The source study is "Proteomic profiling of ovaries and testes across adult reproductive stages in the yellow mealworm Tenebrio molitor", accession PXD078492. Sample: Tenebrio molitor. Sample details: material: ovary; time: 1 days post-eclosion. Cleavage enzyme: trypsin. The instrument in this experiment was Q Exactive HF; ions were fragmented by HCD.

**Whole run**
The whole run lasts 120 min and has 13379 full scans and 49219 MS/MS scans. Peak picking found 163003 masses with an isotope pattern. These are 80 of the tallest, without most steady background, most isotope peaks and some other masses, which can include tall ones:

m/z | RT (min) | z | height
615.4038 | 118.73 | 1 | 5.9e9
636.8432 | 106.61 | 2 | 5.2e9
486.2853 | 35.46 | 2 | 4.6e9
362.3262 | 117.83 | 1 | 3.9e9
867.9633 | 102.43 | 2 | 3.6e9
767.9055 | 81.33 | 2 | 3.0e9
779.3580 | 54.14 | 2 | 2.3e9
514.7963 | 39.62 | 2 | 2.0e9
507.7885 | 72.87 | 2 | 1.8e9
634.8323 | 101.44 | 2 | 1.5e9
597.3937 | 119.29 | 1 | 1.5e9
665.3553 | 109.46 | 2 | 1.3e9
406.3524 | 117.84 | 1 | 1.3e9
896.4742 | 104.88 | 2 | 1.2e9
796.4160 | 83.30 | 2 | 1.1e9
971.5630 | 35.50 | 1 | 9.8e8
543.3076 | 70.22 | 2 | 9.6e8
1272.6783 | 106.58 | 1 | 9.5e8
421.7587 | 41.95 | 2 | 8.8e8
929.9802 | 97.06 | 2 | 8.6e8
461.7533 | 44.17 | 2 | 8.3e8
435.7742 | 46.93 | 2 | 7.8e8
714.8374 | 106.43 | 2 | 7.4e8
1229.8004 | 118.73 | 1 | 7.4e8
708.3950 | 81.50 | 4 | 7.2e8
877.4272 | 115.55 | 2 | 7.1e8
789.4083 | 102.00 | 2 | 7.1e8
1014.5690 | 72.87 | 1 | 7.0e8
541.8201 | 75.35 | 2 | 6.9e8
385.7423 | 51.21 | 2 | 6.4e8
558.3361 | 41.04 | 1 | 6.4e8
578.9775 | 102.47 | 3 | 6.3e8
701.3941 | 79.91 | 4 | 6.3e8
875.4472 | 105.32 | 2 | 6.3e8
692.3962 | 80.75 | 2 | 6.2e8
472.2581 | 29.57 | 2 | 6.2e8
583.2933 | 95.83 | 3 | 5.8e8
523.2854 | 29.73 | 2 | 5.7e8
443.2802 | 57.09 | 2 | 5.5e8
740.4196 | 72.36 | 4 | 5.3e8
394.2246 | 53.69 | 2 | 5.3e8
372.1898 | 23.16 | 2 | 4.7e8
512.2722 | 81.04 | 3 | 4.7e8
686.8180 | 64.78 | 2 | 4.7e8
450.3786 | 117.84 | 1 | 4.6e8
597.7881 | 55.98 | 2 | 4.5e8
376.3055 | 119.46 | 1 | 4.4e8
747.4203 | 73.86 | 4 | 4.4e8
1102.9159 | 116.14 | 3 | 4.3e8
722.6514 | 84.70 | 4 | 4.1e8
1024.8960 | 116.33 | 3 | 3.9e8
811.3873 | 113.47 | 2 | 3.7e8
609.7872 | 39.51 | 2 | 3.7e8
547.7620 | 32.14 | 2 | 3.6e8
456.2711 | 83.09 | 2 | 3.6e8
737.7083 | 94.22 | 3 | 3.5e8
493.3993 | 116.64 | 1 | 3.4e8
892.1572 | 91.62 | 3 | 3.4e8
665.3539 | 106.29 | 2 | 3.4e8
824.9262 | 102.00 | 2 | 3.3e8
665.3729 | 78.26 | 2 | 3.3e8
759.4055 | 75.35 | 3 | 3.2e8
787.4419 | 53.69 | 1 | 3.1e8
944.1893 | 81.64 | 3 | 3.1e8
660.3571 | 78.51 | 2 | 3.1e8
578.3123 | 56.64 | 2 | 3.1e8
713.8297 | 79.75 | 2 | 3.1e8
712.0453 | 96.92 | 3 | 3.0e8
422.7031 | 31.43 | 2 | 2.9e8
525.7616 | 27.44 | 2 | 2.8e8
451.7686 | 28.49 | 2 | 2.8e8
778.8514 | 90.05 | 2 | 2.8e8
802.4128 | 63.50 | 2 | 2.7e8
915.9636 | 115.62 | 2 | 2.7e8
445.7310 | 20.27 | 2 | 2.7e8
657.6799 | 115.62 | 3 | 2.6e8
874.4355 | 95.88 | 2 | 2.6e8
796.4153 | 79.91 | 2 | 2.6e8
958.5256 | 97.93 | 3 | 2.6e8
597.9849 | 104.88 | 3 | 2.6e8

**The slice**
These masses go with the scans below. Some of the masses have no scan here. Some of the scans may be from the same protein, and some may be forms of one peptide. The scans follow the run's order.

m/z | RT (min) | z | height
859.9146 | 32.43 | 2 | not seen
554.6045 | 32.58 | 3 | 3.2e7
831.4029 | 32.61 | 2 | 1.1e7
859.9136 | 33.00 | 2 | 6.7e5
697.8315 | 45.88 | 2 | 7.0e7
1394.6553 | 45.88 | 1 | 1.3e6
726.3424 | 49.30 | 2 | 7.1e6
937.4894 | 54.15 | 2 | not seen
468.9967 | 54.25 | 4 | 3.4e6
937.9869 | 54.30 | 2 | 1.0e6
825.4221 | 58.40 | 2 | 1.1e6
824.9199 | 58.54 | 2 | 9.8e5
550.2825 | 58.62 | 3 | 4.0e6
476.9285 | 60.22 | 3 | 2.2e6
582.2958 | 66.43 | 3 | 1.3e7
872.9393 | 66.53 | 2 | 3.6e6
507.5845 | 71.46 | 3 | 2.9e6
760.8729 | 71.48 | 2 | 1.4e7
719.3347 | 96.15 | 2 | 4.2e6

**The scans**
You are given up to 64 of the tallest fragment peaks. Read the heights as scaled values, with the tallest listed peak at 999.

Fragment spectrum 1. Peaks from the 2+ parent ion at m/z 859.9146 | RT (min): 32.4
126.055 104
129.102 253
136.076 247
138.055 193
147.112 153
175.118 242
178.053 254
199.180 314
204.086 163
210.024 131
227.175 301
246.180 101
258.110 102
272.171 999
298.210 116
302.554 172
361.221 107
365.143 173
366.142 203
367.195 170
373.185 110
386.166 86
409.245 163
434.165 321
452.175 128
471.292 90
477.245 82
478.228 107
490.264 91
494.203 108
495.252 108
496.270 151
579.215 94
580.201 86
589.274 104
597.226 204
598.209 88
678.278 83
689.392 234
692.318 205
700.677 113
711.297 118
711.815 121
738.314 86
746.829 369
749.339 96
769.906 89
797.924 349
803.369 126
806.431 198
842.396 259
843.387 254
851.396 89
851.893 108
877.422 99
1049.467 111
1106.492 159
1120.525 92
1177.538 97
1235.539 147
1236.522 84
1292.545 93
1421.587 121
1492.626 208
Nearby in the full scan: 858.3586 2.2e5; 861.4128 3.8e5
Likeliest peptide: LLAEDADNKSD[Carbamidomethyl]EVSR
Confidence: 0.45
Alternative assignments: LLAEDADNK[Carbamidomethyl]SDEVSR - 0.20; LLAEDAD[Carbamidomethyl]NKSDEVSR - 0.05; other - 0.30
Ions assigned under the best match:
126.055 104 ?
129.102 253 ?
136.076 247 ?
138.055 193 ?
147.112 153 ?
175.118 242 y1
178.053 254 ?
199.180 314 a2
204.086 163 ?
210.024 131 ?
227.175 301 b2
246.180 101 ?
258.110 102 ?
272.171 999 ?
298.210 116 b3
302.554 172 ?
361.221 107 y3
365.143 173 ?
366.142 203 ?
367.195 170 ?
373.185 110 ?
386.166 86 ?
409.245 163 b4-H2O
434.165 321 ?
452.175 128 ?
471.292 90 ?
477.245 82 ?
478.228 107 ?
490.264 91 y4
494.203 108 ?
495.252 108 ?
496.270 151 ?
579.215 94 ?
580.201 86 ?
589.274 104 y10²⁺
597.226 204 ?
598.209 88 ?
678.278 83 ?
689.392 234 ?
692.318 205 ?
700.677 113 ?
711.297 118 y12²⁺
711.815 121 ?
738.314 86 y13-NH3²⁺
746.829 369 y13²⁺
749.339 96 y6
769.906 89 ?
797.924 349 ?
803.369 126 y14²⁺
806.431 198 ?
842.396 259 b8
843.387 254 ?
851.396 89 precursor-NH3²⁺
851.893 108 precursor-NH3²⁺+i
877.422 99 y7
1049.467 111 ?
1106.492 159 y9
1120.525 92 ?
1177.538 97 y10
1235.539 147 ?
1236.522 84 ?
1292.545 93 ?
1421.587 121 y12
1492.626 208 y13

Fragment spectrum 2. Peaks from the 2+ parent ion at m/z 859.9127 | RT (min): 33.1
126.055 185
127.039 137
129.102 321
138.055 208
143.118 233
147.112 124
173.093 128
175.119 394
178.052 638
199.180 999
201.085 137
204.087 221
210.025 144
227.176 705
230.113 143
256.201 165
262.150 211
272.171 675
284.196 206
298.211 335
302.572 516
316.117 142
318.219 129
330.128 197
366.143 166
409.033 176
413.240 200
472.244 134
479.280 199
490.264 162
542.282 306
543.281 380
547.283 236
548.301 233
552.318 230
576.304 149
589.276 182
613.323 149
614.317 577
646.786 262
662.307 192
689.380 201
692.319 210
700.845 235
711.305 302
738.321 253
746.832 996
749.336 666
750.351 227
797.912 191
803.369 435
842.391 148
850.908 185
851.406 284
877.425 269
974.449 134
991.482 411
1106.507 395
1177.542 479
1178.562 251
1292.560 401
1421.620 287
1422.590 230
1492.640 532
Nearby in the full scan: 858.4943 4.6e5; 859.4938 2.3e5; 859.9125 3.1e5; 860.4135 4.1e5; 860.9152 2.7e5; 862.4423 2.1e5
Likeliest peptide: LLAEDADNKSDE[Carbamidomethyl]VSR
Confidence: 0.45
Alternative assignments: LLAEDADNKSD[Carbamidomethyl]EVSR - 0.25; other - 0.30
Ions assigned under the best match:
126.055 185 ?
127.039 137 ?
129.102 321 ?
138.055 208 ?
143.118 233 ?
147.112 124 ?
173.093 128 internal-AE-CO
175.119 394 y1
178.052 638 ?
199.180 999 a2
201.085 137 internal-AE
204.087 221 ?
210.025 144 ?
227.176 705 b2
230.113 143 ?
256.201 165 ?
262.150 211 y2
272.171 675 ?
284.196 206 ?
298.211 335 b3
302.572 516 ?
316.117 142 ?
318.219 129 ?
330.128 197 ?
366.143 166 ?
409.033 176 ?
413.240 200 ?
472.244 134 ?
479.280 199 ?
490.264 162 ?
542.282 306 b5
543.281 380 ?
547.283 236 y4
548.301 233 ?
552.318 230 ?
576.304 149 ?
589.276 182 y10²⁺
613.323 149 b6
614.317 577 ?
646.786 262 y11²⁺
662.307 192 y5
689.380 201 ?
692.319 210 ?
700.845 235 ?
711.305 302 y12²⁺
738.321 253 y13-NH3²⁺
746.832 996 y13²⁺
749.336 666 y6
750.351 227 ?
797.912 191 ?
803.369 435 y14²⁺
842.391 148 b8
850.908 185 precursor-H2O²⁺
851.406 284 precursor-NH3²⁺
877.425 269 y7
974.449 134 y8-NH3
991.482 411 y8
1106.507 395 y9
1177.542 479 y10
1178.562 251 ?
1292.560 401 y11
1421.620 287 y12
1422.590 230 ?
1492.640 532 y13

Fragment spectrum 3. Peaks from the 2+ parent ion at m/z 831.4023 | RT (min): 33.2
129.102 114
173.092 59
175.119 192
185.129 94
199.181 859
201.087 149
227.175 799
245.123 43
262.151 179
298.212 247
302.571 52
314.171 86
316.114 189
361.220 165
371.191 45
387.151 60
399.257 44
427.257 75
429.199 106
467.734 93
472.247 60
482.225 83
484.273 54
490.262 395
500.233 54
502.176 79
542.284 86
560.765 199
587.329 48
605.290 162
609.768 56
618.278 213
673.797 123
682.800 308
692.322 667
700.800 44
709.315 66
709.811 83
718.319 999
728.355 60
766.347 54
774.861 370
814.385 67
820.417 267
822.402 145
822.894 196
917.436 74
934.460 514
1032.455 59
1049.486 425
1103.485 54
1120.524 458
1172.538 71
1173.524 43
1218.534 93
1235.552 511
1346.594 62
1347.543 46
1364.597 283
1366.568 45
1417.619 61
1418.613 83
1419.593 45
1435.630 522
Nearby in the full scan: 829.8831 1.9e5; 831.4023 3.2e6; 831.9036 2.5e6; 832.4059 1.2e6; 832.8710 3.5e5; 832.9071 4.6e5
Likeliest peptide: LLAEDADNKSDEVSR
Confidence: 0.99
Alternative assignments: none
Ions assigned:
129.102 114 ?
173.092 59 internal-AE-CO
175.119 192 y1
185.129 94 internal-LA
199.181 859 a2
201.087 149 internal-AE
227.175 799 b2
245.123 43 y2-NH3
262.151 179 y2
298.212 247 b3
302.571 52 ?
314.171 86 internal-LAE
316.114 189 internal-AED
361.220 165 y3
371.191 45 ?
387.151 60 internal-AEDA
399.257 44 ?
427.257 75 b4
429.199 106 internal-LAED
467.734 93 y8²⁺
472.247 60 y4-H2O
482.225 83 ?
484.273 54 ?
490.262 395 y4
500.233 54 ?
502.176 79 ?
542.284 86 b5
560.765 199 y10²⁺
587.329 48 ?
605.290 162 y5
609.768 56 y11-NH3²⁺
618.278 213 y11²⁺
673.797 123 y12-H2O²⁺
682.800 308 y12²⁺
692.322 667 y6
700.800 44 ?
709.315 66 y13-H2O²⁺
709.811 83 y13-NH3²⁺
718.319 999 y13²⁺
728.355 60 ?
766.347 54 y14-NH3²⁺
774.861 370 y14²⁺
814.385 67 ?
820.417 267 y7
822.402 145 precursor-H2O²⁺
822.894 196 precursor-NH3²⁺
917.436 74 y8-NH3
934.460 514 y8
1032.455 59 y9-NH3
1049.486 425 y9
1103.485 54 ?
1120.524 458 y10
1172.538 71 b11
1173.524 43 ?
1218.534 93 y11-NH3
1235.552 511 y11
1346.594 62 y12-H2O
1347.543 46 ?
1364.597 283 y12
1366.568 45 ?
1417.619 61 y13-H2O
1418.613 83 y13-NH3
1419.593 45 ?
1435.630 522 y13

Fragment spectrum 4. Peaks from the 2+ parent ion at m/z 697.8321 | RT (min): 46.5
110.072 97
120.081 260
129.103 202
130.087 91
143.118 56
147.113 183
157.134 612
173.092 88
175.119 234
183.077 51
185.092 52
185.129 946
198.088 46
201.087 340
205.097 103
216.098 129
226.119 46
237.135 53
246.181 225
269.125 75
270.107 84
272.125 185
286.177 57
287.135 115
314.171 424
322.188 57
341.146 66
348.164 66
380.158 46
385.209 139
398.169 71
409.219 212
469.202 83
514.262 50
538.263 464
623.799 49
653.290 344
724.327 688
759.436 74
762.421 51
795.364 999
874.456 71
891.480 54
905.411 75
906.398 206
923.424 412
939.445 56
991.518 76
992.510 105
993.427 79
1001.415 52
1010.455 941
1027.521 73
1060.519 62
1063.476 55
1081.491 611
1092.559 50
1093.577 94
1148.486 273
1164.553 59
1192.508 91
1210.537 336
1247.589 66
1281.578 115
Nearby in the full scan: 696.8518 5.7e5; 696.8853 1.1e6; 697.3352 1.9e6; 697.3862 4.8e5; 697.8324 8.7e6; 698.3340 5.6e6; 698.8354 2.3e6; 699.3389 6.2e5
Likeliest peptide: LAEASQAADESFR
Confidence: 0.99
Alternative assignments: none
Ions assigned:
110.072 97 ?
120.081 260 F immonium
129.103 202 ?
130.087 91 ?
143.118 56 ?
147.113 183 ?
157.134 612 a2
173.092 88 internal-AE-CO
175.119 234 y1
183.077 51 internal-AE-H2O
185.092 52 ?
185.129 946 b2
198.088 46 internal-SQ-H2O
201.087 340 internal-AE
205.097 103 ?
216.098 129 internal-SQ
226.119 46 ?
237.135 53 ?
246.181 225 ?
269.125 75 internal-ASQ-H2O
270.107 84 ?
272.125 185 internal-AEA
286.177 57 a3
287.135 115 internal-ASQ
314.171 424 b3
322.188 57 y2
341.146 66 ?
348.164 66 ?
380.158 46 ?
385.209 139 b4
398.169 71 ?
409.219 212 y3
469.202 83 ?
514.262 50 ?
538.263 464 y4
623.799 49 ?
653.290 344 y5
724.327 688 y6
759.436 74 ?
762.421 51 ?
795.364 999 y7
874.456 71 ?
891.480 54 ?
905.411 75 y8-H2O
906.398 206 y8-NH3
923.424 412 y8
939.445 56 ?
991.518 76 ?
992.510 105 ?
993.427 79 y9-NH3
1001.415 52 ?
1010.455 941 y9
1027.521 73 ?
1060.519 62 ?
1063.476 55 y10-H2O
1081.491 611 y10
1092.559 50 ?
1093.577 94 ?
1148.486 273 ?
1164.553 59 ?
1192.508 91 ?
1210.537 336 y11
1247.589 66 ?
1281.578 115 y12

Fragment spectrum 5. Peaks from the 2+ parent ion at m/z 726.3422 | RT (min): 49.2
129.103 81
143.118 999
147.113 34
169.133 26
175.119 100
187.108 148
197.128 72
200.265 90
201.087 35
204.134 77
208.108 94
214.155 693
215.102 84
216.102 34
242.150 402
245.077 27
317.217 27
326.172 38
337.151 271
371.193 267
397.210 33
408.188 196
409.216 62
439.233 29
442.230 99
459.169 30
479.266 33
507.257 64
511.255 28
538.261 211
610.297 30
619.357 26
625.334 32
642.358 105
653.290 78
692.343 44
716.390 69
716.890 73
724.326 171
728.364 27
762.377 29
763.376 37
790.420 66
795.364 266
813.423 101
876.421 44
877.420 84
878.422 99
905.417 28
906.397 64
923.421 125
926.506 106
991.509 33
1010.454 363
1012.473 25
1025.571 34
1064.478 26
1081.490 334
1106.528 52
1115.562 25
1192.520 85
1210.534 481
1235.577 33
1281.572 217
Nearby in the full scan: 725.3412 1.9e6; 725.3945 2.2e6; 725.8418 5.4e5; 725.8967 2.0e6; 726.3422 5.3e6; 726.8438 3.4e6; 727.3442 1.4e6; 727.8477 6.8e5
Against scan 4, this peptide measures about 57.02 Da heavier. Recurring here: scan 4's y5, y6, y7, y8, y9, y10, y11 and y12. Shifted by that mass: that scan's b2 to 242.15, b3 to 371.19, b4 to 442.23.
Likeliest peptide: [Carbamidomethyl]-LAEASQAADESFR
Confidence: 0.75
Alternative assignments: other - 0.25
Ions assigned:
129.103 81 ?
143.118 999 a1
147.113 34 ?
169.133 26 ?
175.119 100 y1
187.108 148 ?
197.128 72 ?
200.265 90 ?
201.087 35 internal-AE
204.134 77 ?
208.108 94 ?
214.155 693 a2
215.102 84 ?
216.102 34 ?
242.150 402 b2
245.077 27 internal-DE
317.217 27 ?
326.172 38 ?
337.151 271 ?
371.193 267 b3
397.210 33 ?
408.188 196 ?
409.216 62 y3
439.233 29 ?
442.230 99 b4
459.169 30 ?
479.266 33 ?
507.257 64 ?
511.255 28 b5-H2O
538.261 211 y4
610.297 30 ?
619.357 26 ?
625.334 32 ?
642.358 105 ?
653.290 78 y5
692.343 44 ?
716.390 69 ?
716.890 73 ?
724.326 171 y6
728.364 27 b7
762.377 29 ?
763.376 37 ?
790.420 66 ?
795.364 266 y7
813.423 101 ?
876.421 44 ?
877.420 84 ?
878.422 99 ?
905.417 28 y8-H2O
906.397 64 y8-NH3
923.421 125 y8
926.506 106 ?
991.509 33 ?
1010.454 363 y9
1012.473 25 ?
1025.571 34 ?
1064.478 26 ?
1081.490 334 y10
1106.528 52 ?
1115.562 25 ?
1192.520 85 y11-H2O
1210.534 481 y11
1235.577 33 ?
1281.572 217 y12

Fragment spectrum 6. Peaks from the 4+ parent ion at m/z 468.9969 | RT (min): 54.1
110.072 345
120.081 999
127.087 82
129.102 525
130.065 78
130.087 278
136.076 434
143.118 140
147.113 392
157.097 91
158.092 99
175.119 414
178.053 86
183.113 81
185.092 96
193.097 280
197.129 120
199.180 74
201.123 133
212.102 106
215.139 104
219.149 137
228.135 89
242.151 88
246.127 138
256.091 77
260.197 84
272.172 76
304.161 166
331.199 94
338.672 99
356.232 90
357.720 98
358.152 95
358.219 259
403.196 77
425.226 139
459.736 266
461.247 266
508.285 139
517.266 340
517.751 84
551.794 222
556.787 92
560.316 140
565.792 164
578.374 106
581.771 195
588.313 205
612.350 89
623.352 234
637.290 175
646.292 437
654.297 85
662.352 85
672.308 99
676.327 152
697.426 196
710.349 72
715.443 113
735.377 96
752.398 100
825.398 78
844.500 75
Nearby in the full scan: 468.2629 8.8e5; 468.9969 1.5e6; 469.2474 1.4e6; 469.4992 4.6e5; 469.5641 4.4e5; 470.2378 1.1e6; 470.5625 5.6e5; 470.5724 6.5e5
Likeliest peptide: KVQLIEEDLERSEER
Confidence: 0.99
Alternative assignments: none
Ions assigned:
110.072 345 ?
120.081 999 ?
127.087 82 ?
129.102 525 ?
130.065 78 ?
130.087 278 ?
136.076 434 ?
143.118 140 ?
147.113 392 ?
157.097 91 ?
158.092 99 y1-NH3
175.119 414 y1
178.053 86 ?
183.113 81 ?
185.092 96 ?
193.097 280 ?
197.129 120 ?
199.180 74 ?
201.123 133 ?
212.102 106 ?
215.139 104 ?
219.149 137 ?
228.135 89 ?
242.151 88 ?
246.127 138 ?
256.091 77 ?
260.197 84 ?
272.172 76 ?
304.161 166 y2
331.199 94 ?
338.672 99 y5²⁺
356.232 90 b3
357.720 98 ?
358.152 95 ?
358.219 259 ?
403.196 77 y6²⁺
425.226 139 ?
459.736 266 y7²⁺
461.247 266 ?
508.285 139 ?
517.266 340 ?
517.751 84 ?
551.794 222 ?
556.787 92 ?
560.316 140 ?
565.792 164 ?
578.374 106 ?
581.771 195 y9²⁺
588.313 205 ?
612.350 89 ?
623.352 234 ?
637.290 175 y10-H2O²⁺
646.292 437 y10²⁺
654.297 85 ?
662.352 85 ?
672.308 99 ?
676.327 152 ?
697.426 196 ?
710.349 72 ?
715.443 113 ?
735.377 96 ?
752.398 100 ?
825.398 78 ?
844.500 75 ?

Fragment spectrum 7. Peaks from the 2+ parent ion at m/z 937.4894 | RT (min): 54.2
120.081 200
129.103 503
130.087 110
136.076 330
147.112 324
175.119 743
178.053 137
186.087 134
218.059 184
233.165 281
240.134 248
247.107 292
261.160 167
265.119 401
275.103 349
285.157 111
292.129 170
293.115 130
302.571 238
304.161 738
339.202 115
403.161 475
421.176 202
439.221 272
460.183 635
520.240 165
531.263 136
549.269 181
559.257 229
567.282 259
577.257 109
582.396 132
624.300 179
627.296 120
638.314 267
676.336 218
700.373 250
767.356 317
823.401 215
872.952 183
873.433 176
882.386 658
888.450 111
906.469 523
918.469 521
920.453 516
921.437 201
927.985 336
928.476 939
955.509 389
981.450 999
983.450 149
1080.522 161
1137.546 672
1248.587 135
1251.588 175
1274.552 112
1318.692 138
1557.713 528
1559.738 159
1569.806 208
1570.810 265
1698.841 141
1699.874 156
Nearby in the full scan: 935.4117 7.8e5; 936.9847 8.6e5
Likeliest peptide: KVQLIEEDLERSEER at M+1
Confidence: 0.99
Alternative assignments: none
Ions assigned:
120.081 200 ?
129.103 503 ?
130.087 110 ?
136.076 330 ?
147.112 324 ?
175.119 743 y1
178.053 137 ?
186.087 134 ?
218.059 184 ?
233.165 281 ?
240.134 248 ?
247.107 292 ?
261.160 167 ?
265.119 401 ?
275.103 349 ?
285.157 111 ?
292.129 170 ?
293.115 130 ?
302.571 238 ?
304.161 738 y2
339.202 115 b3-NH3
403.161 475 ?
421.176 202 ?
439.221 272 ?
460.183 635 ?
520.240 165 y4
531.263 136 ?
549.269 181 ?
559.257 229 ?
567.282 259 ?
577.257 109 ?
582.396 132 b5
624.300 179 ?
627.296 120 ?
638.314 267 ?
676.336 218 y5
700.373 250 ?
767.356 317 ?
823.401 215 y13²⁺
872.952 183 ?
873.433 176 ?
882.386 658 ?
888.450 111 ?
906.469 523 ?
918.469 521 y7
920.453 516 ?
921.437 201 ?
927.985 336 precursor-H2O²⁺
928.476 939 precursor-NH3²⁺
955.509 389 b8
981.450 999 ?
983.450 149 ?
1080.522 161 ?
1137.546 672 ?
1248.587 135 ?
1251.588 175 ?
1274.552 112 y10-NH3
1318.692 138 ?
1557.713 528 ?
1559.738 159 ?
1569.806 208 b13
1570.810 265 b13+i
1698.841 141 b14
1699.874 156 ?

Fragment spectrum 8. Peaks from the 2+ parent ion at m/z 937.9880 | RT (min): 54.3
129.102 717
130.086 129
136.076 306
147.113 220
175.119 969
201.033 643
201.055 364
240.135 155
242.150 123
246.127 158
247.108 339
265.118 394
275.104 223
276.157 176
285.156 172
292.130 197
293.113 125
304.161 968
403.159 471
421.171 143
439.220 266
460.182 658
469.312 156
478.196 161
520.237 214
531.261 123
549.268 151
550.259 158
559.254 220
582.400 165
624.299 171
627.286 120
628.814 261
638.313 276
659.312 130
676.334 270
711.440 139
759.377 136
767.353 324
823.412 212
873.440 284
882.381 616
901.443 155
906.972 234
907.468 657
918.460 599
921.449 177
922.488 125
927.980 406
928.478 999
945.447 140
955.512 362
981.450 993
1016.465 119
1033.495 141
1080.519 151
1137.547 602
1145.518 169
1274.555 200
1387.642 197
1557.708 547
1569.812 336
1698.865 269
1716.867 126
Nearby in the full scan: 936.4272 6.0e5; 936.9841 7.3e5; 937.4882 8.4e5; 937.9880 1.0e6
Likeliest peptide: KVQLIEEDLERSEER at M+2
Confidence: 0.99
Alternative assignments: none
Ions assigned:
129.102 717 ?
130.086 129 ?
136.076 306 ?
147.113 220 ?
175.119 969 y1
201.033 643 ?
201.055 364 ?
240.135 155 ?
242.150 123 ?
246.127 158 ?
247.108 339 ?
265.118 394 ?
275.104 223 ?
276.157 176 ?
285.156 172 ?
292.130 197 ?
293.113 125 ?
304.161 968 y2
403.159 471 ?
421.171 143 ?
439.220 266 ?
460.182 658 ?
469.312 156 b4
478.196 161 ?
520.237 214 y4
531.261 123 ?
549.268 151 ?
550.259 158 ?
559.254 220 ?
582.400 165 b5
624.299 171 ?
627.286 120 ?
628.814 261 ?
638.313 276 ?
659.312 130 y5-NH3
676.334 270 y5
711.440 139 b6
759.377 136 y12²⁺
767.353 324 ?
823.412 212 y13²⁺
873.440 284 ?
882.381 616 ?
901.443 155 y7-NH3
906.972 234 ?
907.468 657 ?
918.460 599 y7
921.449 177 ?
922.488 125 ?
927.980 406 precursor-H2O²⁺
928.478 999 precursor-NH3²⁺
945.447 140 ?
955.512 362 b8
981.450 993 ?
1016.465 119 y8-NH3
1033.495 141 y8
1080.519 151 ?
1137.547 602 ?
1145.518 169 y9-NH3
1274.555 200 y10-NH3
1387.642 197 y11-NH3
1557.708 547 ?
1569.812 336 b13
1698.865 269 b14
1716.867 126 ?

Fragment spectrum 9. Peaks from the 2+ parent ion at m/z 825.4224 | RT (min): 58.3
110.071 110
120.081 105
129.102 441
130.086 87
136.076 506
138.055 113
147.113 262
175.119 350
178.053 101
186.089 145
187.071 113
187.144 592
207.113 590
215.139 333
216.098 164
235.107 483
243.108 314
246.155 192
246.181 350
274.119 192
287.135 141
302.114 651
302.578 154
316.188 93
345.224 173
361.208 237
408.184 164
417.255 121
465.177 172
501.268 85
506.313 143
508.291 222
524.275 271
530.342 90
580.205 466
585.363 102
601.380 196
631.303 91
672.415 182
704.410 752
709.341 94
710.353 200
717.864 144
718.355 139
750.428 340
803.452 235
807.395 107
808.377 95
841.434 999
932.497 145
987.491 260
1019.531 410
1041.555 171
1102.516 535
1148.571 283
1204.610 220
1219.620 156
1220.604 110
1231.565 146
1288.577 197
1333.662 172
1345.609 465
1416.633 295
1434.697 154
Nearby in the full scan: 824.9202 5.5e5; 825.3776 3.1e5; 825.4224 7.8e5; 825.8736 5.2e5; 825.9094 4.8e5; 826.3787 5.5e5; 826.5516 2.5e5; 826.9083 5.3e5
Likeliest peptide: TLTNAESEMAALNRK at M+1
Confidence: 0.99
Alternative assignments: none
Ions assigned:
110.071 110 ?
120.081 105 ?
129.102 441 y1-H2O
130.086 87 y1-NH3
136.076 506 ?
138.055 113 ?
147.113 262 y1
175.119 350 ?
178.053 101 ?
186.089 145 ?
187.071 113 ?
187.144 592 a2
207.113 590 ?
215.139 333 b2
216.098 164 ?
235.107 483 ?
243.108 314 ?
246.155 192 ?
246.181 350 ?
274.119 192 ?
287.135 141 internal-TNA
302.114 651 ?
302.578 154 ?
316.188 93 b3
345.224 173 ?
361.208 237 ?
408.184 164 ?
417.255 121 y3
465.177 172 ?
501.268 85 b5
506.313 143 ?
508.291 222 ?
524.275 271 ?
530.342 90 y4
580.205 466 ?
585.363 102 ?
601.380 196 y5
631.303 91 ?
672.415 182 y6
704.410 752 ?
709.341 94 y13-NH3²⁺
710.353 200 ?
717.864 144 y13²⁺
718.355 139 ?
750.428 340 ?
803.452 235 y7
807.395 107 ?
808.377 95 ?
841.434 999 ?
932.497 145 y8
987.491 260 ?
1019.531 410 y9
1041.555 171 ?
1102.516 535 ?
1148.571 283 y10
1204.610 220 ?
1219.620 156 y11
1220.604 110 ?
1231.565 146 ?
1288.577 197 ?
1333.662 172 y12
1345.609 465 ?
1416.633 295 ?
1434.697 154 y13

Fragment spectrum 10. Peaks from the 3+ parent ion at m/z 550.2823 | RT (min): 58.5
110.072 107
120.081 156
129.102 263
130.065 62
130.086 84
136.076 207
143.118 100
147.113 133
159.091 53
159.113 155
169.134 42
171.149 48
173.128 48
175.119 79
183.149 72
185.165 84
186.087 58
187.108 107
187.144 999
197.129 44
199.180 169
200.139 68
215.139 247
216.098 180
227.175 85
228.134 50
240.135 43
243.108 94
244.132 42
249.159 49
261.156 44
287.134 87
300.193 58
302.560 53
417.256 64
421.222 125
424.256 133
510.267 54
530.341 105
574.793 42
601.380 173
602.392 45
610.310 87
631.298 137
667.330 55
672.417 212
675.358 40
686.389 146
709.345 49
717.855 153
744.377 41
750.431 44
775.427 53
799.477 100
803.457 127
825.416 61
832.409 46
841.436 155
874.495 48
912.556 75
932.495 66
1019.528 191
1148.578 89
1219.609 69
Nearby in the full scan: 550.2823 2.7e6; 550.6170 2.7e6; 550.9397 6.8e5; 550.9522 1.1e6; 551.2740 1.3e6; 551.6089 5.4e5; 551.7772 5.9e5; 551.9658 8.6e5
Likeliest peptide: TLTNAESEMAALNRK
Confidence: 0.99
Alternative assignments: none
Ions assigned:
110.072 107 ?
120.081 156 ?
129.102 263 y1-H2O
130.065 62 ?
130.086 84 y1-NH3
136.076 207 ?
143.118 100 ?
147.113 133 y1
159.091 53 ?
159.113 155 ?
169.134 42 ?
171.149 48 ?
173.128 48 ?
175.119 79 ?
183.149 72 ?
185.165 84 ?
186.087 58 internal-NA
187.108 107 ?
187.144 999 a2
197.129 44 b2-H2O
199.180 169 ?
200.139 68 internal-LN-CO
215.139 247 b2
216.098 180 internal-TN
227.175 85 ?
228.134 50 internal-LN
240.135 43 ?
243.108 94 ?
244.132 42 ?
249.159 49 ?
261.156 44 ?
287.134 87 internal-TNA
300.193 58 ?
302.560 53 ?
417.256 64 y3
421.222 125 ?
424.256 133 ?
510.267 54 y9²⁺
530.341 105 y4
574.793 42 y10²⁺
601.380 173 y5
602.392 45 ?
610.310 87 y11²⁺
631.298 137 ?
667.330 55 y12²⁺
672.417 212 y6
675.358 40 ?
686.389 146 ?
709.345 49 y13-NH3²⁺
717.855 153 y13²⁺
744.377 41 ?
750.431 44 ?
775.427 53 ?
799.477 100 ?
803.457 127 y7
825.416 61 ?
832.409 46 ?
841.436 155 ?
874.495 48 ?
912.556 75 ?
932.495 66 y8
1019.528 191 y9
1148.578 89 y10
1219.609 69 y11

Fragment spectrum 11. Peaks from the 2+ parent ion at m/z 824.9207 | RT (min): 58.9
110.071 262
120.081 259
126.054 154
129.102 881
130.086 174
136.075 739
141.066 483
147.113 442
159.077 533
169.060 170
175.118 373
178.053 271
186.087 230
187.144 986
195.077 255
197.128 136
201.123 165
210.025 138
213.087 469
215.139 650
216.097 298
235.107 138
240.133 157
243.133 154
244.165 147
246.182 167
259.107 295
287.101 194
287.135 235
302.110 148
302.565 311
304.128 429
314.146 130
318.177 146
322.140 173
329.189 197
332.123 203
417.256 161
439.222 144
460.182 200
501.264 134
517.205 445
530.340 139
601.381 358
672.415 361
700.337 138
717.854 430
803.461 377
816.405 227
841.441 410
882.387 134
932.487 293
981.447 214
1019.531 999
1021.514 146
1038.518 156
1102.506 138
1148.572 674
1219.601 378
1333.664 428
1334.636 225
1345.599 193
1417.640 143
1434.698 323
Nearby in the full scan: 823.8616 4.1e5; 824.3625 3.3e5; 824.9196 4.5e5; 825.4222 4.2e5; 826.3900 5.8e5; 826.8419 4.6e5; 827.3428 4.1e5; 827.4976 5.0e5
The same neutral mass as scan 10, in a different charge state and at about the same time. Recurring here: scan 10's y4, y5, y6, y7, y9, y10, y11 and y13²⁺.
Likeliest peptide: TLTNAESEMAALNRK
Confidence: 0.99
Alternative assignments: none
Ions assigned:
110.071 262 ?
120.081 259 ?
126.054 154 ?
129.102 881 y1-H2O
130.086 174 y1-NH3
136.075 739 ?
141.066 483 ?
147.113 442 y1
159.077 533 ?
169.060 170 ?
175.118 373 ?
178.053 271 ?
186.087 230 ?
187.144 986 a2
195.077 255 ?
197.128 136 b2-H2O
201.123 165 ?
210.025 138 ?
213.087 469 ?
215.139 650 b2
216.097 298 ?
235.107 138 ?
240.133 157 ?
243.133 154 ?
244.165 147 ?
246.182 167 ?
259.107 295 ?
287.101 194 ?
287.135 235 internal-TNA
302.110 148 ?
302.565 311 ?
304.128 429 ?
314.146 130 ?
318.177 146 ?
322.140 173 ?
329.189 197 ?
332.123 203 ?
417.256 161 y3
439.222 144 ?
460.182 200 ?
501.264 134 b5
517.205 445 ?
530.340 139 y4
601.381 358 y5
672.415 361 y6
700.337 138 ?
717.854 430 y13²⁺
803.461 377 y7
816.405 227 precursor-NH3²⁺
841.441 410 ?
882.387 134 ?
932.487 293 ?
981.447 214 ?
1019.531 999 y9
1021.514 146 ?
1038.518 156 ?
1102.506 138 ?
1148.572 674 y10
1219.601 378 y11
1333.664 428 y12
1334.636 225 ?
1345.599 193 ?
1417.640 143 ?
1434.698 323 y13

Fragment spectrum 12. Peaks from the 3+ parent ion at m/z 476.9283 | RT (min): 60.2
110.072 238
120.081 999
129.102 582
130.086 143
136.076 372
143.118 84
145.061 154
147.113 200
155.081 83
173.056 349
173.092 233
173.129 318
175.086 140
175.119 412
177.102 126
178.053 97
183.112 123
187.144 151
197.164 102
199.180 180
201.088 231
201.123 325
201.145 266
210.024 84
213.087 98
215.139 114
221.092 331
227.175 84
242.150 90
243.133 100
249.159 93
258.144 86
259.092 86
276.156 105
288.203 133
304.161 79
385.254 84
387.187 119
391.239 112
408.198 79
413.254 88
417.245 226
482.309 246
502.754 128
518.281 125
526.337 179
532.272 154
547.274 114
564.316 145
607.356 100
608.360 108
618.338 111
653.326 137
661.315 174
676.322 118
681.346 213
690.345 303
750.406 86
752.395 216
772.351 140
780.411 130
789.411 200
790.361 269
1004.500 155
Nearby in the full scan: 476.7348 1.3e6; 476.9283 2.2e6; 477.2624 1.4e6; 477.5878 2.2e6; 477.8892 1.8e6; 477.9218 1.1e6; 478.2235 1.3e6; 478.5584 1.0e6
Likeliest peptide: unidentified

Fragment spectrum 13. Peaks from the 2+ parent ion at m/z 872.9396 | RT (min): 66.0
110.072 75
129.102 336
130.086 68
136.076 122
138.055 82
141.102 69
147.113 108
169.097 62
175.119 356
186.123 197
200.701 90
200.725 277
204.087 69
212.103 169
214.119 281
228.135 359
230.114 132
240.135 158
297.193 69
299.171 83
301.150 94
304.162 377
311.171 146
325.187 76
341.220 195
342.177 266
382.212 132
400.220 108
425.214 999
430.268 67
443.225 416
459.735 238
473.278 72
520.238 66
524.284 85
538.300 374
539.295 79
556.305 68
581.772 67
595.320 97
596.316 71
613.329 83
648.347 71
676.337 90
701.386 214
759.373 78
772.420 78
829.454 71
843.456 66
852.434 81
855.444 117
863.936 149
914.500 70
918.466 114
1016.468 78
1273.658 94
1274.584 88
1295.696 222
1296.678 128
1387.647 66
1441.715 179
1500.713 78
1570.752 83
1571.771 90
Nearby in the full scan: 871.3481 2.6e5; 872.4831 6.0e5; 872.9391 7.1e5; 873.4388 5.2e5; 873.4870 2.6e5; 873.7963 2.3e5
Against scan 6, the neutral mass is about 128.09 Da lighter. The peaks in common include that scan's y1, y2, y7²⁺ and y9²⁺. Moved by the same mass: that scan's b3 to 228.14 (b2 here).
Likeliest peptide: VQLIEEDLERSEER
Confidence: 0.99
Alternative assignments: none
Ions assigned:
110.072 75 ?
129.102 336 ?
130.086 68 ?
136.076 122 ?
138.055 82 ?
141.102 69 ?
147.113 108 ?
169.097 62 ?
175.119 356 y1
186.123 197 ?
200.701 90 ?
200.725 277 ?
204.087 69 ?
212.103 169 ?
214.119 281 ?
228.135 359 b2
230.114 132 ?
240.135 158 ?
297.193 69 ?
299.171 83 ?
301.150 94 ?
304.162 377 y2
311.171 146 ?
325.187 76 ?
341.220 195 b3
342.177 266 ?
382.212 132 ?
400.220 108 ?
425.214 999 ?
430.268 67 ?
443.225 416 ?
459.735 238 y7²⁺
473.278 72 ?
520.238 66 y4
524.284 85 ?
538.300 374 ?
539.295 79 ?
556.305 68 ?
581.772 67 y9²⁺
595.320 97 ?
596.316 71 ?
613.329 83 b10²⁺
648.347 71 ?
676.337 90 y5
701.386 214 ?
759.373 78 y12²⁺
772.420 78 ?
829.454 71 ?
843.456 66 ?
852.434 81 ?
855.444 117 ?
863.936 149 precursor-H2O²⁺
914.500 70 ?
918.466 114 y7
1016.468 78 y8-NH3
1273.658 94 ?
1274.584 88 ?
1295.696 222 ?
1296.678 128 ?
1387.647 66 y11-NH3
1441.715 179 b12
1500.713 78 y12-NH3
1570.752 83 b13
1571.771 90 ?

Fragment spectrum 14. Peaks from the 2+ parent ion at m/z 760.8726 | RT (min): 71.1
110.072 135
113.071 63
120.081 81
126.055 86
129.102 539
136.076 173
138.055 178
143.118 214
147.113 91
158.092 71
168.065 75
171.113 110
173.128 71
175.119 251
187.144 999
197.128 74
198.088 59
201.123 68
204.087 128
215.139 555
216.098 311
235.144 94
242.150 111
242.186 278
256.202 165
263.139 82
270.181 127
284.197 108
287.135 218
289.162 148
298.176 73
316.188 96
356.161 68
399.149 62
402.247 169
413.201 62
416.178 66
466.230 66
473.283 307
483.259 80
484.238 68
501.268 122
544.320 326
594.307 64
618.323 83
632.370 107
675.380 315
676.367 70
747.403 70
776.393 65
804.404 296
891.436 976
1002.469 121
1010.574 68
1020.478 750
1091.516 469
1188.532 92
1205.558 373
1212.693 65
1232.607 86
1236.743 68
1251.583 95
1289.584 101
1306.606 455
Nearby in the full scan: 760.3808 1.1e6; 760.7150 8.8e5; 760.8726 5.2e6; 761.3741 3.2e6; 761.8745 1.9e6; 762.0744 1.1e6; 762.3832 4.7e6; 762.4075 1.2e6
Compared with scan 10, this peptide measures about 128.09 Da lighter. Shared peaks include that scan's b2. Moved by the same mass: that scan's y3 to 289.16 (y2 here), y4 to 402.25 (y3 here), y5 to 473.28 (y4 here), y6 to 544.32 (y5 here), y8 to 804.40 (y7 here).
Likeliest peptide: TLTNAESEMAALNR
Confidence: 0.99
Alternative assignments: none
Ions assigned:
110.072 135 ?
113.071 63 ?
120.081 81 ?
126.055 86 ?
129.102 539 ?
136.076 173 ?
138.055 178 ?
143.118 214 ?
147.113 91 ?
158.092 71 y1-NH3
168.065 75 ?
171.113 110 ?
173.128 71 ?
175.119 251 y1
187.144 999 a2
197.128 74 b2-H2O
198.088 59 internal-TN-H2O
201.123 68 ?
204.087 128 ?
215.139 555 b2
216.098 311 internal-TN
235.144 94 ?
242.150 111 ?
242.186 278 ?
256.202 165 ?
263.139 82 ?
270.181 127 ?
284.197 108 ?
287.135 218 internal-TNA
289.162 148 y2
298.176 73 b3-H2O
316.188 96 b3
356.161 68 ?
399.149 62 ?
402.247 169 y3
413.201 62 b4-NH3
416.178 66 internal-TNAE
466.230 66 ?
473.283 307 y4
483.259 80 b5-H2O
484.238 68 b5-NH3
501.268 122 b5
544.320 326 y5
594.307 64 ?
618.323 83 ?
632.370 107 ?
675.380 315 ?
676.367 70 ?
747.403 70 ?
776.393 65 ?
804.404 296 y7
891.436 976 y8
1002.469 121 y9-H2O
1010.574 68 ?
1020.478 750 y9
1091.516 469 y10
1188.532 92 y11-NH3
1205.558 373 y11
1212.693 65 ?
1232.607 86 ?
1236.743 68 ?
1251.583 95 ?
1289.584 101 y12-NH3
1306.606 455 y12

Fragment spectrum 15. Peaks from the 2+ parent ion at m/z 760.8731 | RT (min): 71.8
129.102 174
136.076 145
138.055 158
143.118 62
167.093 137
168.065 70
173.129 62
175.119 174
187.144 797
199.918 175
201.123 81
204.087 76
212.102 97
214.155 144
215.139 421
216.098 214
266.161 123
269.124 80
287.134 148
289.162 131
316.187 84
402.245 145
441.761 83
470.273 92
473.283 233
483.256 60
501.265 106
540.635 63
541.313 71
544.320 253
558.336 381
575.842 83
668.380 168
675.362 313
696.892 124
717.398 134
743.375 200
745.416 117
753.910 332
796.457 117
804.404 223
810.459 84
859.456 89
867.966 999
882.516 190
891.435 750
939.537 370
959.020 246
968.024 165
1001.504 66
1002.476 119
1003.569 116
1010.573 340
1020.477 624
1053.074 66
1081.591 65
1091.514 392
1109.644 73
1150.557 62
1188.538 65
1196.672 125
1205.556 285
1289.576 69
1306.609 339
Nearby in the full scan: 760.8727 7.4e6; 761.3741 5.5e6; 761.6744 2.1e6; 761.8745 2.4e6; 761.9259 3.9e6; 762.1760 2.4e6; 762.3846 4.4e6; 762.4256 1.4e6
Same precursor as scan 14. Recurring here: that scan's y4, y5, y7, y8, y9, y10, y11 and y12.
Likeliest peptide: TLTNAESEMAALNR
Confidence: 0.99
Alternative assignments: none
Ions assigned:
129.102 174 ?
136.076 145 ?
138.055 158 ?
143.118 62 ?
167.093 137 ?
168.065 70 ?
173.129 62 ?
175.119 174 y1
187.144 797 a2
199.918 175 ?
201.123 81 ?
204.087 76 ?
212.102 97 ?
214.155 144 ?
215.139 421 b2
216.098 214 internal-TN
266.161 123 ?
269.124 80 internal-TNA-H2O
287.134 148 internal-TNA
289.162 131 y2
316.187 84 b3
402.245 145 y3
441.761 83 ?
470.273 92 ?
473.283 233 y4
483.256 60 b5-H2O
501.265 106 b5
540.635 63 ?
541.313 71 ?
544.320 253 y5
558.336 381 ?
575.842 83 ?
668.380 168 ?
675.362 313 y6
696.892 124 ?
717.398 134 ?
743.375 200 ?
745.416 117 ?
753.910 332 ?
796.457 117 ?
804.404 223 y7
810.459 84 ?
859.456 89 ?
867.966 999 ?
882.516 190 ?
891.435 750 y8
939.537 370 ?
959.020 246 ?
968.024 165 ?
1001.504 66 ?
1002.476 119 y9-H2O
1003.569 116 ?
1010.573 340 ?
1020.477 624 y9
1053.074 66 ?
1081.591 65 ?
1091.514 392 y10
1109.644 73 ?
1150.557 62 ?
1188.538 65 y11-NH3
1196.672 125 ?
1205.556 285 y11
1289.576 69 y12-NH3
1306.609 339 y12

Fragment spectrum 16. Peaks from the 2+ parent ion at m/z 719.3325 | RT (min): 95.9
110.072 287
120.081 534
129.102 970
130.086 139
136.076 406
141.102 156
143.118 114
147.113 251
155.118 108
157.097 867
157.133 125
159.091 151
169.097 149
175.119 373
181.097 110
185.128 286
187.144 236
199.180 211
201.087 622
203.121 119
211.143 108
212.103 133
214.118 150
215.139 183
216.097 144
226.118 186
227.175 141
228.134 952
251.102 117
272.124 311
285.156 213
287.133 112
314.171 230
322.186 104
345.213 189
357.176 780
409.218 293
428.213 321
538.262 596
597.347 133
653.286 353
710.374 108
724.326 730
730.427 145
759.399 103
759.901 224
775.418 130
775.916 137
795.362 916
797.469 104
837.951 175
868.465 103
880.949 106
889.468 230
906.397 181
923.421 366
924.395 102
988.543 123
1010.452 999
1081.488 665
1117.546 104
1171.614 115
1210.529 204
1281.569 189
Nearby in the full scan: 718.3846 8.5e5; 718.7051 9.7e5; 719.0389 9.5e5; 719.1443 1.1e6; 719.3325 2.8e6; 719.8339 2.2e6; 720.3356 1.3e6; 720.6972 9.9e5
Against scan 4, this peptide measures about 43.00 Da heavier. Recurring here: scan 4's y5, y6, y7, y8, y9, y10, y11 and y12. Shifted by that mass: scan 4's b2 to 228.13, b3 to 357.18, b4 to 428.21.
Likeliest peptide: [Carbamyl]-LAEASQAADESFR
Confidence: 0.90
Alternative assignments: none
Ions assigned:
110.072 287 ?
120.081 534 F immonium
129.102 970 a1
130.086 139 ?
136.076 406 ?
141.102 156 ?
143.118 114 ?
147.113 251 ?
155.118 108 ?
157.097 867 b1
157.133 125 ?
159.091 151 ?
169.097 149 ?
175.119 373 y1
181.097 110 ?
185.128 286 ?
187.144 236 ?
199.180 211 ?
201.087 622 internal-AE
203.121 119 ?
211.143 108 ?
212.103 133 ?
214.118 150 ?
215.139 183 ?
216.097 144 internal-SQ
226.118 186 ?
227.175 141 ?
228.134 952 b2
251.102 117 ?
272.124 311 internal-AEA
285.156 213 ?
287.133 112 internal-ASQ
314.171 230 ?
322.186 104 y2
345.213 189 ?
357.176 780 b3
409.218 293 y3
428.213 321 b4
538.262 596 y4
597.347 133 ?
653.286 353 y5
710.374 108 ?
724.326 730 y6
730.427 145 ?
759.399 103 ?
759.901 224 ?
775.418 130 ?
775.916 137 ?
795.362 916 y7
797.469 104 ?
837.951 175 ?
868.465 103 ?
880.949 106 ?
889.468 230 ?
906.397 181 y8-NH3
923.421 366 y8
924.395 102 ?
988.543 123 ?
1010.452 999 y9
1081.488 665 y10
1117.546 104 ?
1171.614 115 ?
1210.529 204 y11
1281.569 189 y12

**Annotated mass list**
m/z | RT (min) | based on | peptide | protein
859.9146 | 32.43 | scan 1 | LLAEDADNKSD[Carbamidomethyl]EVSR (only a guess) | Tropomyosin (A0A482D3R9), if the peptide is right
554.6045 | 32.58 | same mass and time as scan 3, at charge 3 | LLAEDADNKSDEVSR | Tropomyosin (A0A482D3R9)
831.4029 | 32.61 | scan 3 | LLAEDADNKSDEVSR | Tropomyosin (A0A482D3R9)
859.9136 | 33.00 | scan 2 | LLAEDADNKSDE[Carbamidomethyl]VSR (only a guess) | Tropomyosin (A0A482D3R9), if the peptide is right
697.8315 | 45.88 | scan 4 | LAEASQAADESFR | Tropomyosin (A0A482D3R9)
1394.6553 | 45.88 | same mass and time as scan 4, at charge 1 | LAEASQAADESFR | Tropomyosin (A0A482D3R9)
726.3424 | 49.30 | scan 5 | [Carbamidomethyl]-LAEASQAADESFR (uncertain) | Tropomyosin (A0A482D3R9), if the peptide is right
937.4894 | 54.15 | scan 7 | KVQLIEEDLERSEER at M+1 | Tropomyosin (A0A482D3R9)
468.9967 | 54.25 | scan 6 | KVQLIEEDLERSEER | Tropomyosin (A0A482D3R9)
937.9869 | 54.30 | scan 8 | KVQLIEEDLERSEER at M+2 | Tropomyosin (A0A482D3R9)
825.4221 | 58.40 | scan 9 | TLTNAESEMAALNRK at M+1 | Tropomyosin (A0A482D3R9)
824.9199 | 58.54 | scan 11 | TLTNAESEMAALNRK | Tropomyosin (A0A482D3R9)
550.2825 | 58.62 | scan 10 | TLTNAESEMAALNRK | Tropomyosin (A0A482D3R9)
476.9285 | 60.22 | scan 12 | unlabelled | -
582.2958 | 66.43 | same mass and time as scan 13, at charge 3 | VQLIEEDLERSEER | Tropomyosin (A0A482D3R9)
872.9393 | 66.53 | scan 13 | VQLIEEDLERSEER | Tropomyosin (A0A482D3R9)
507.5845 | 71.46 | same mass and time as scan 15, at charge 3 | TLTNAESEMAALNR | Tropomyosin (A0A482D3R9)
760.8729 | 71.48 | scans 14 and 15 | TLTNAESEMAALNR | Tropomyosin (A0A482D3R9)
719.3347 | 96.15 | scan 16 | [Carbamyl]-LAEASQAADESFR | Tropomyosin (A0A482D3R9)

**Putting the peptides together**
- Scans 3, 4, 6, 7, 8, 9, 10, 11, 13, 14, 15 and 16: 6 peptides of Tropomyosin (GEV33_007527, A0A482D3R9). These scans cover residues 77-105, 113-125 and 153-167 of its 284 residues. Scans 1, 2 and 5 may belong here too.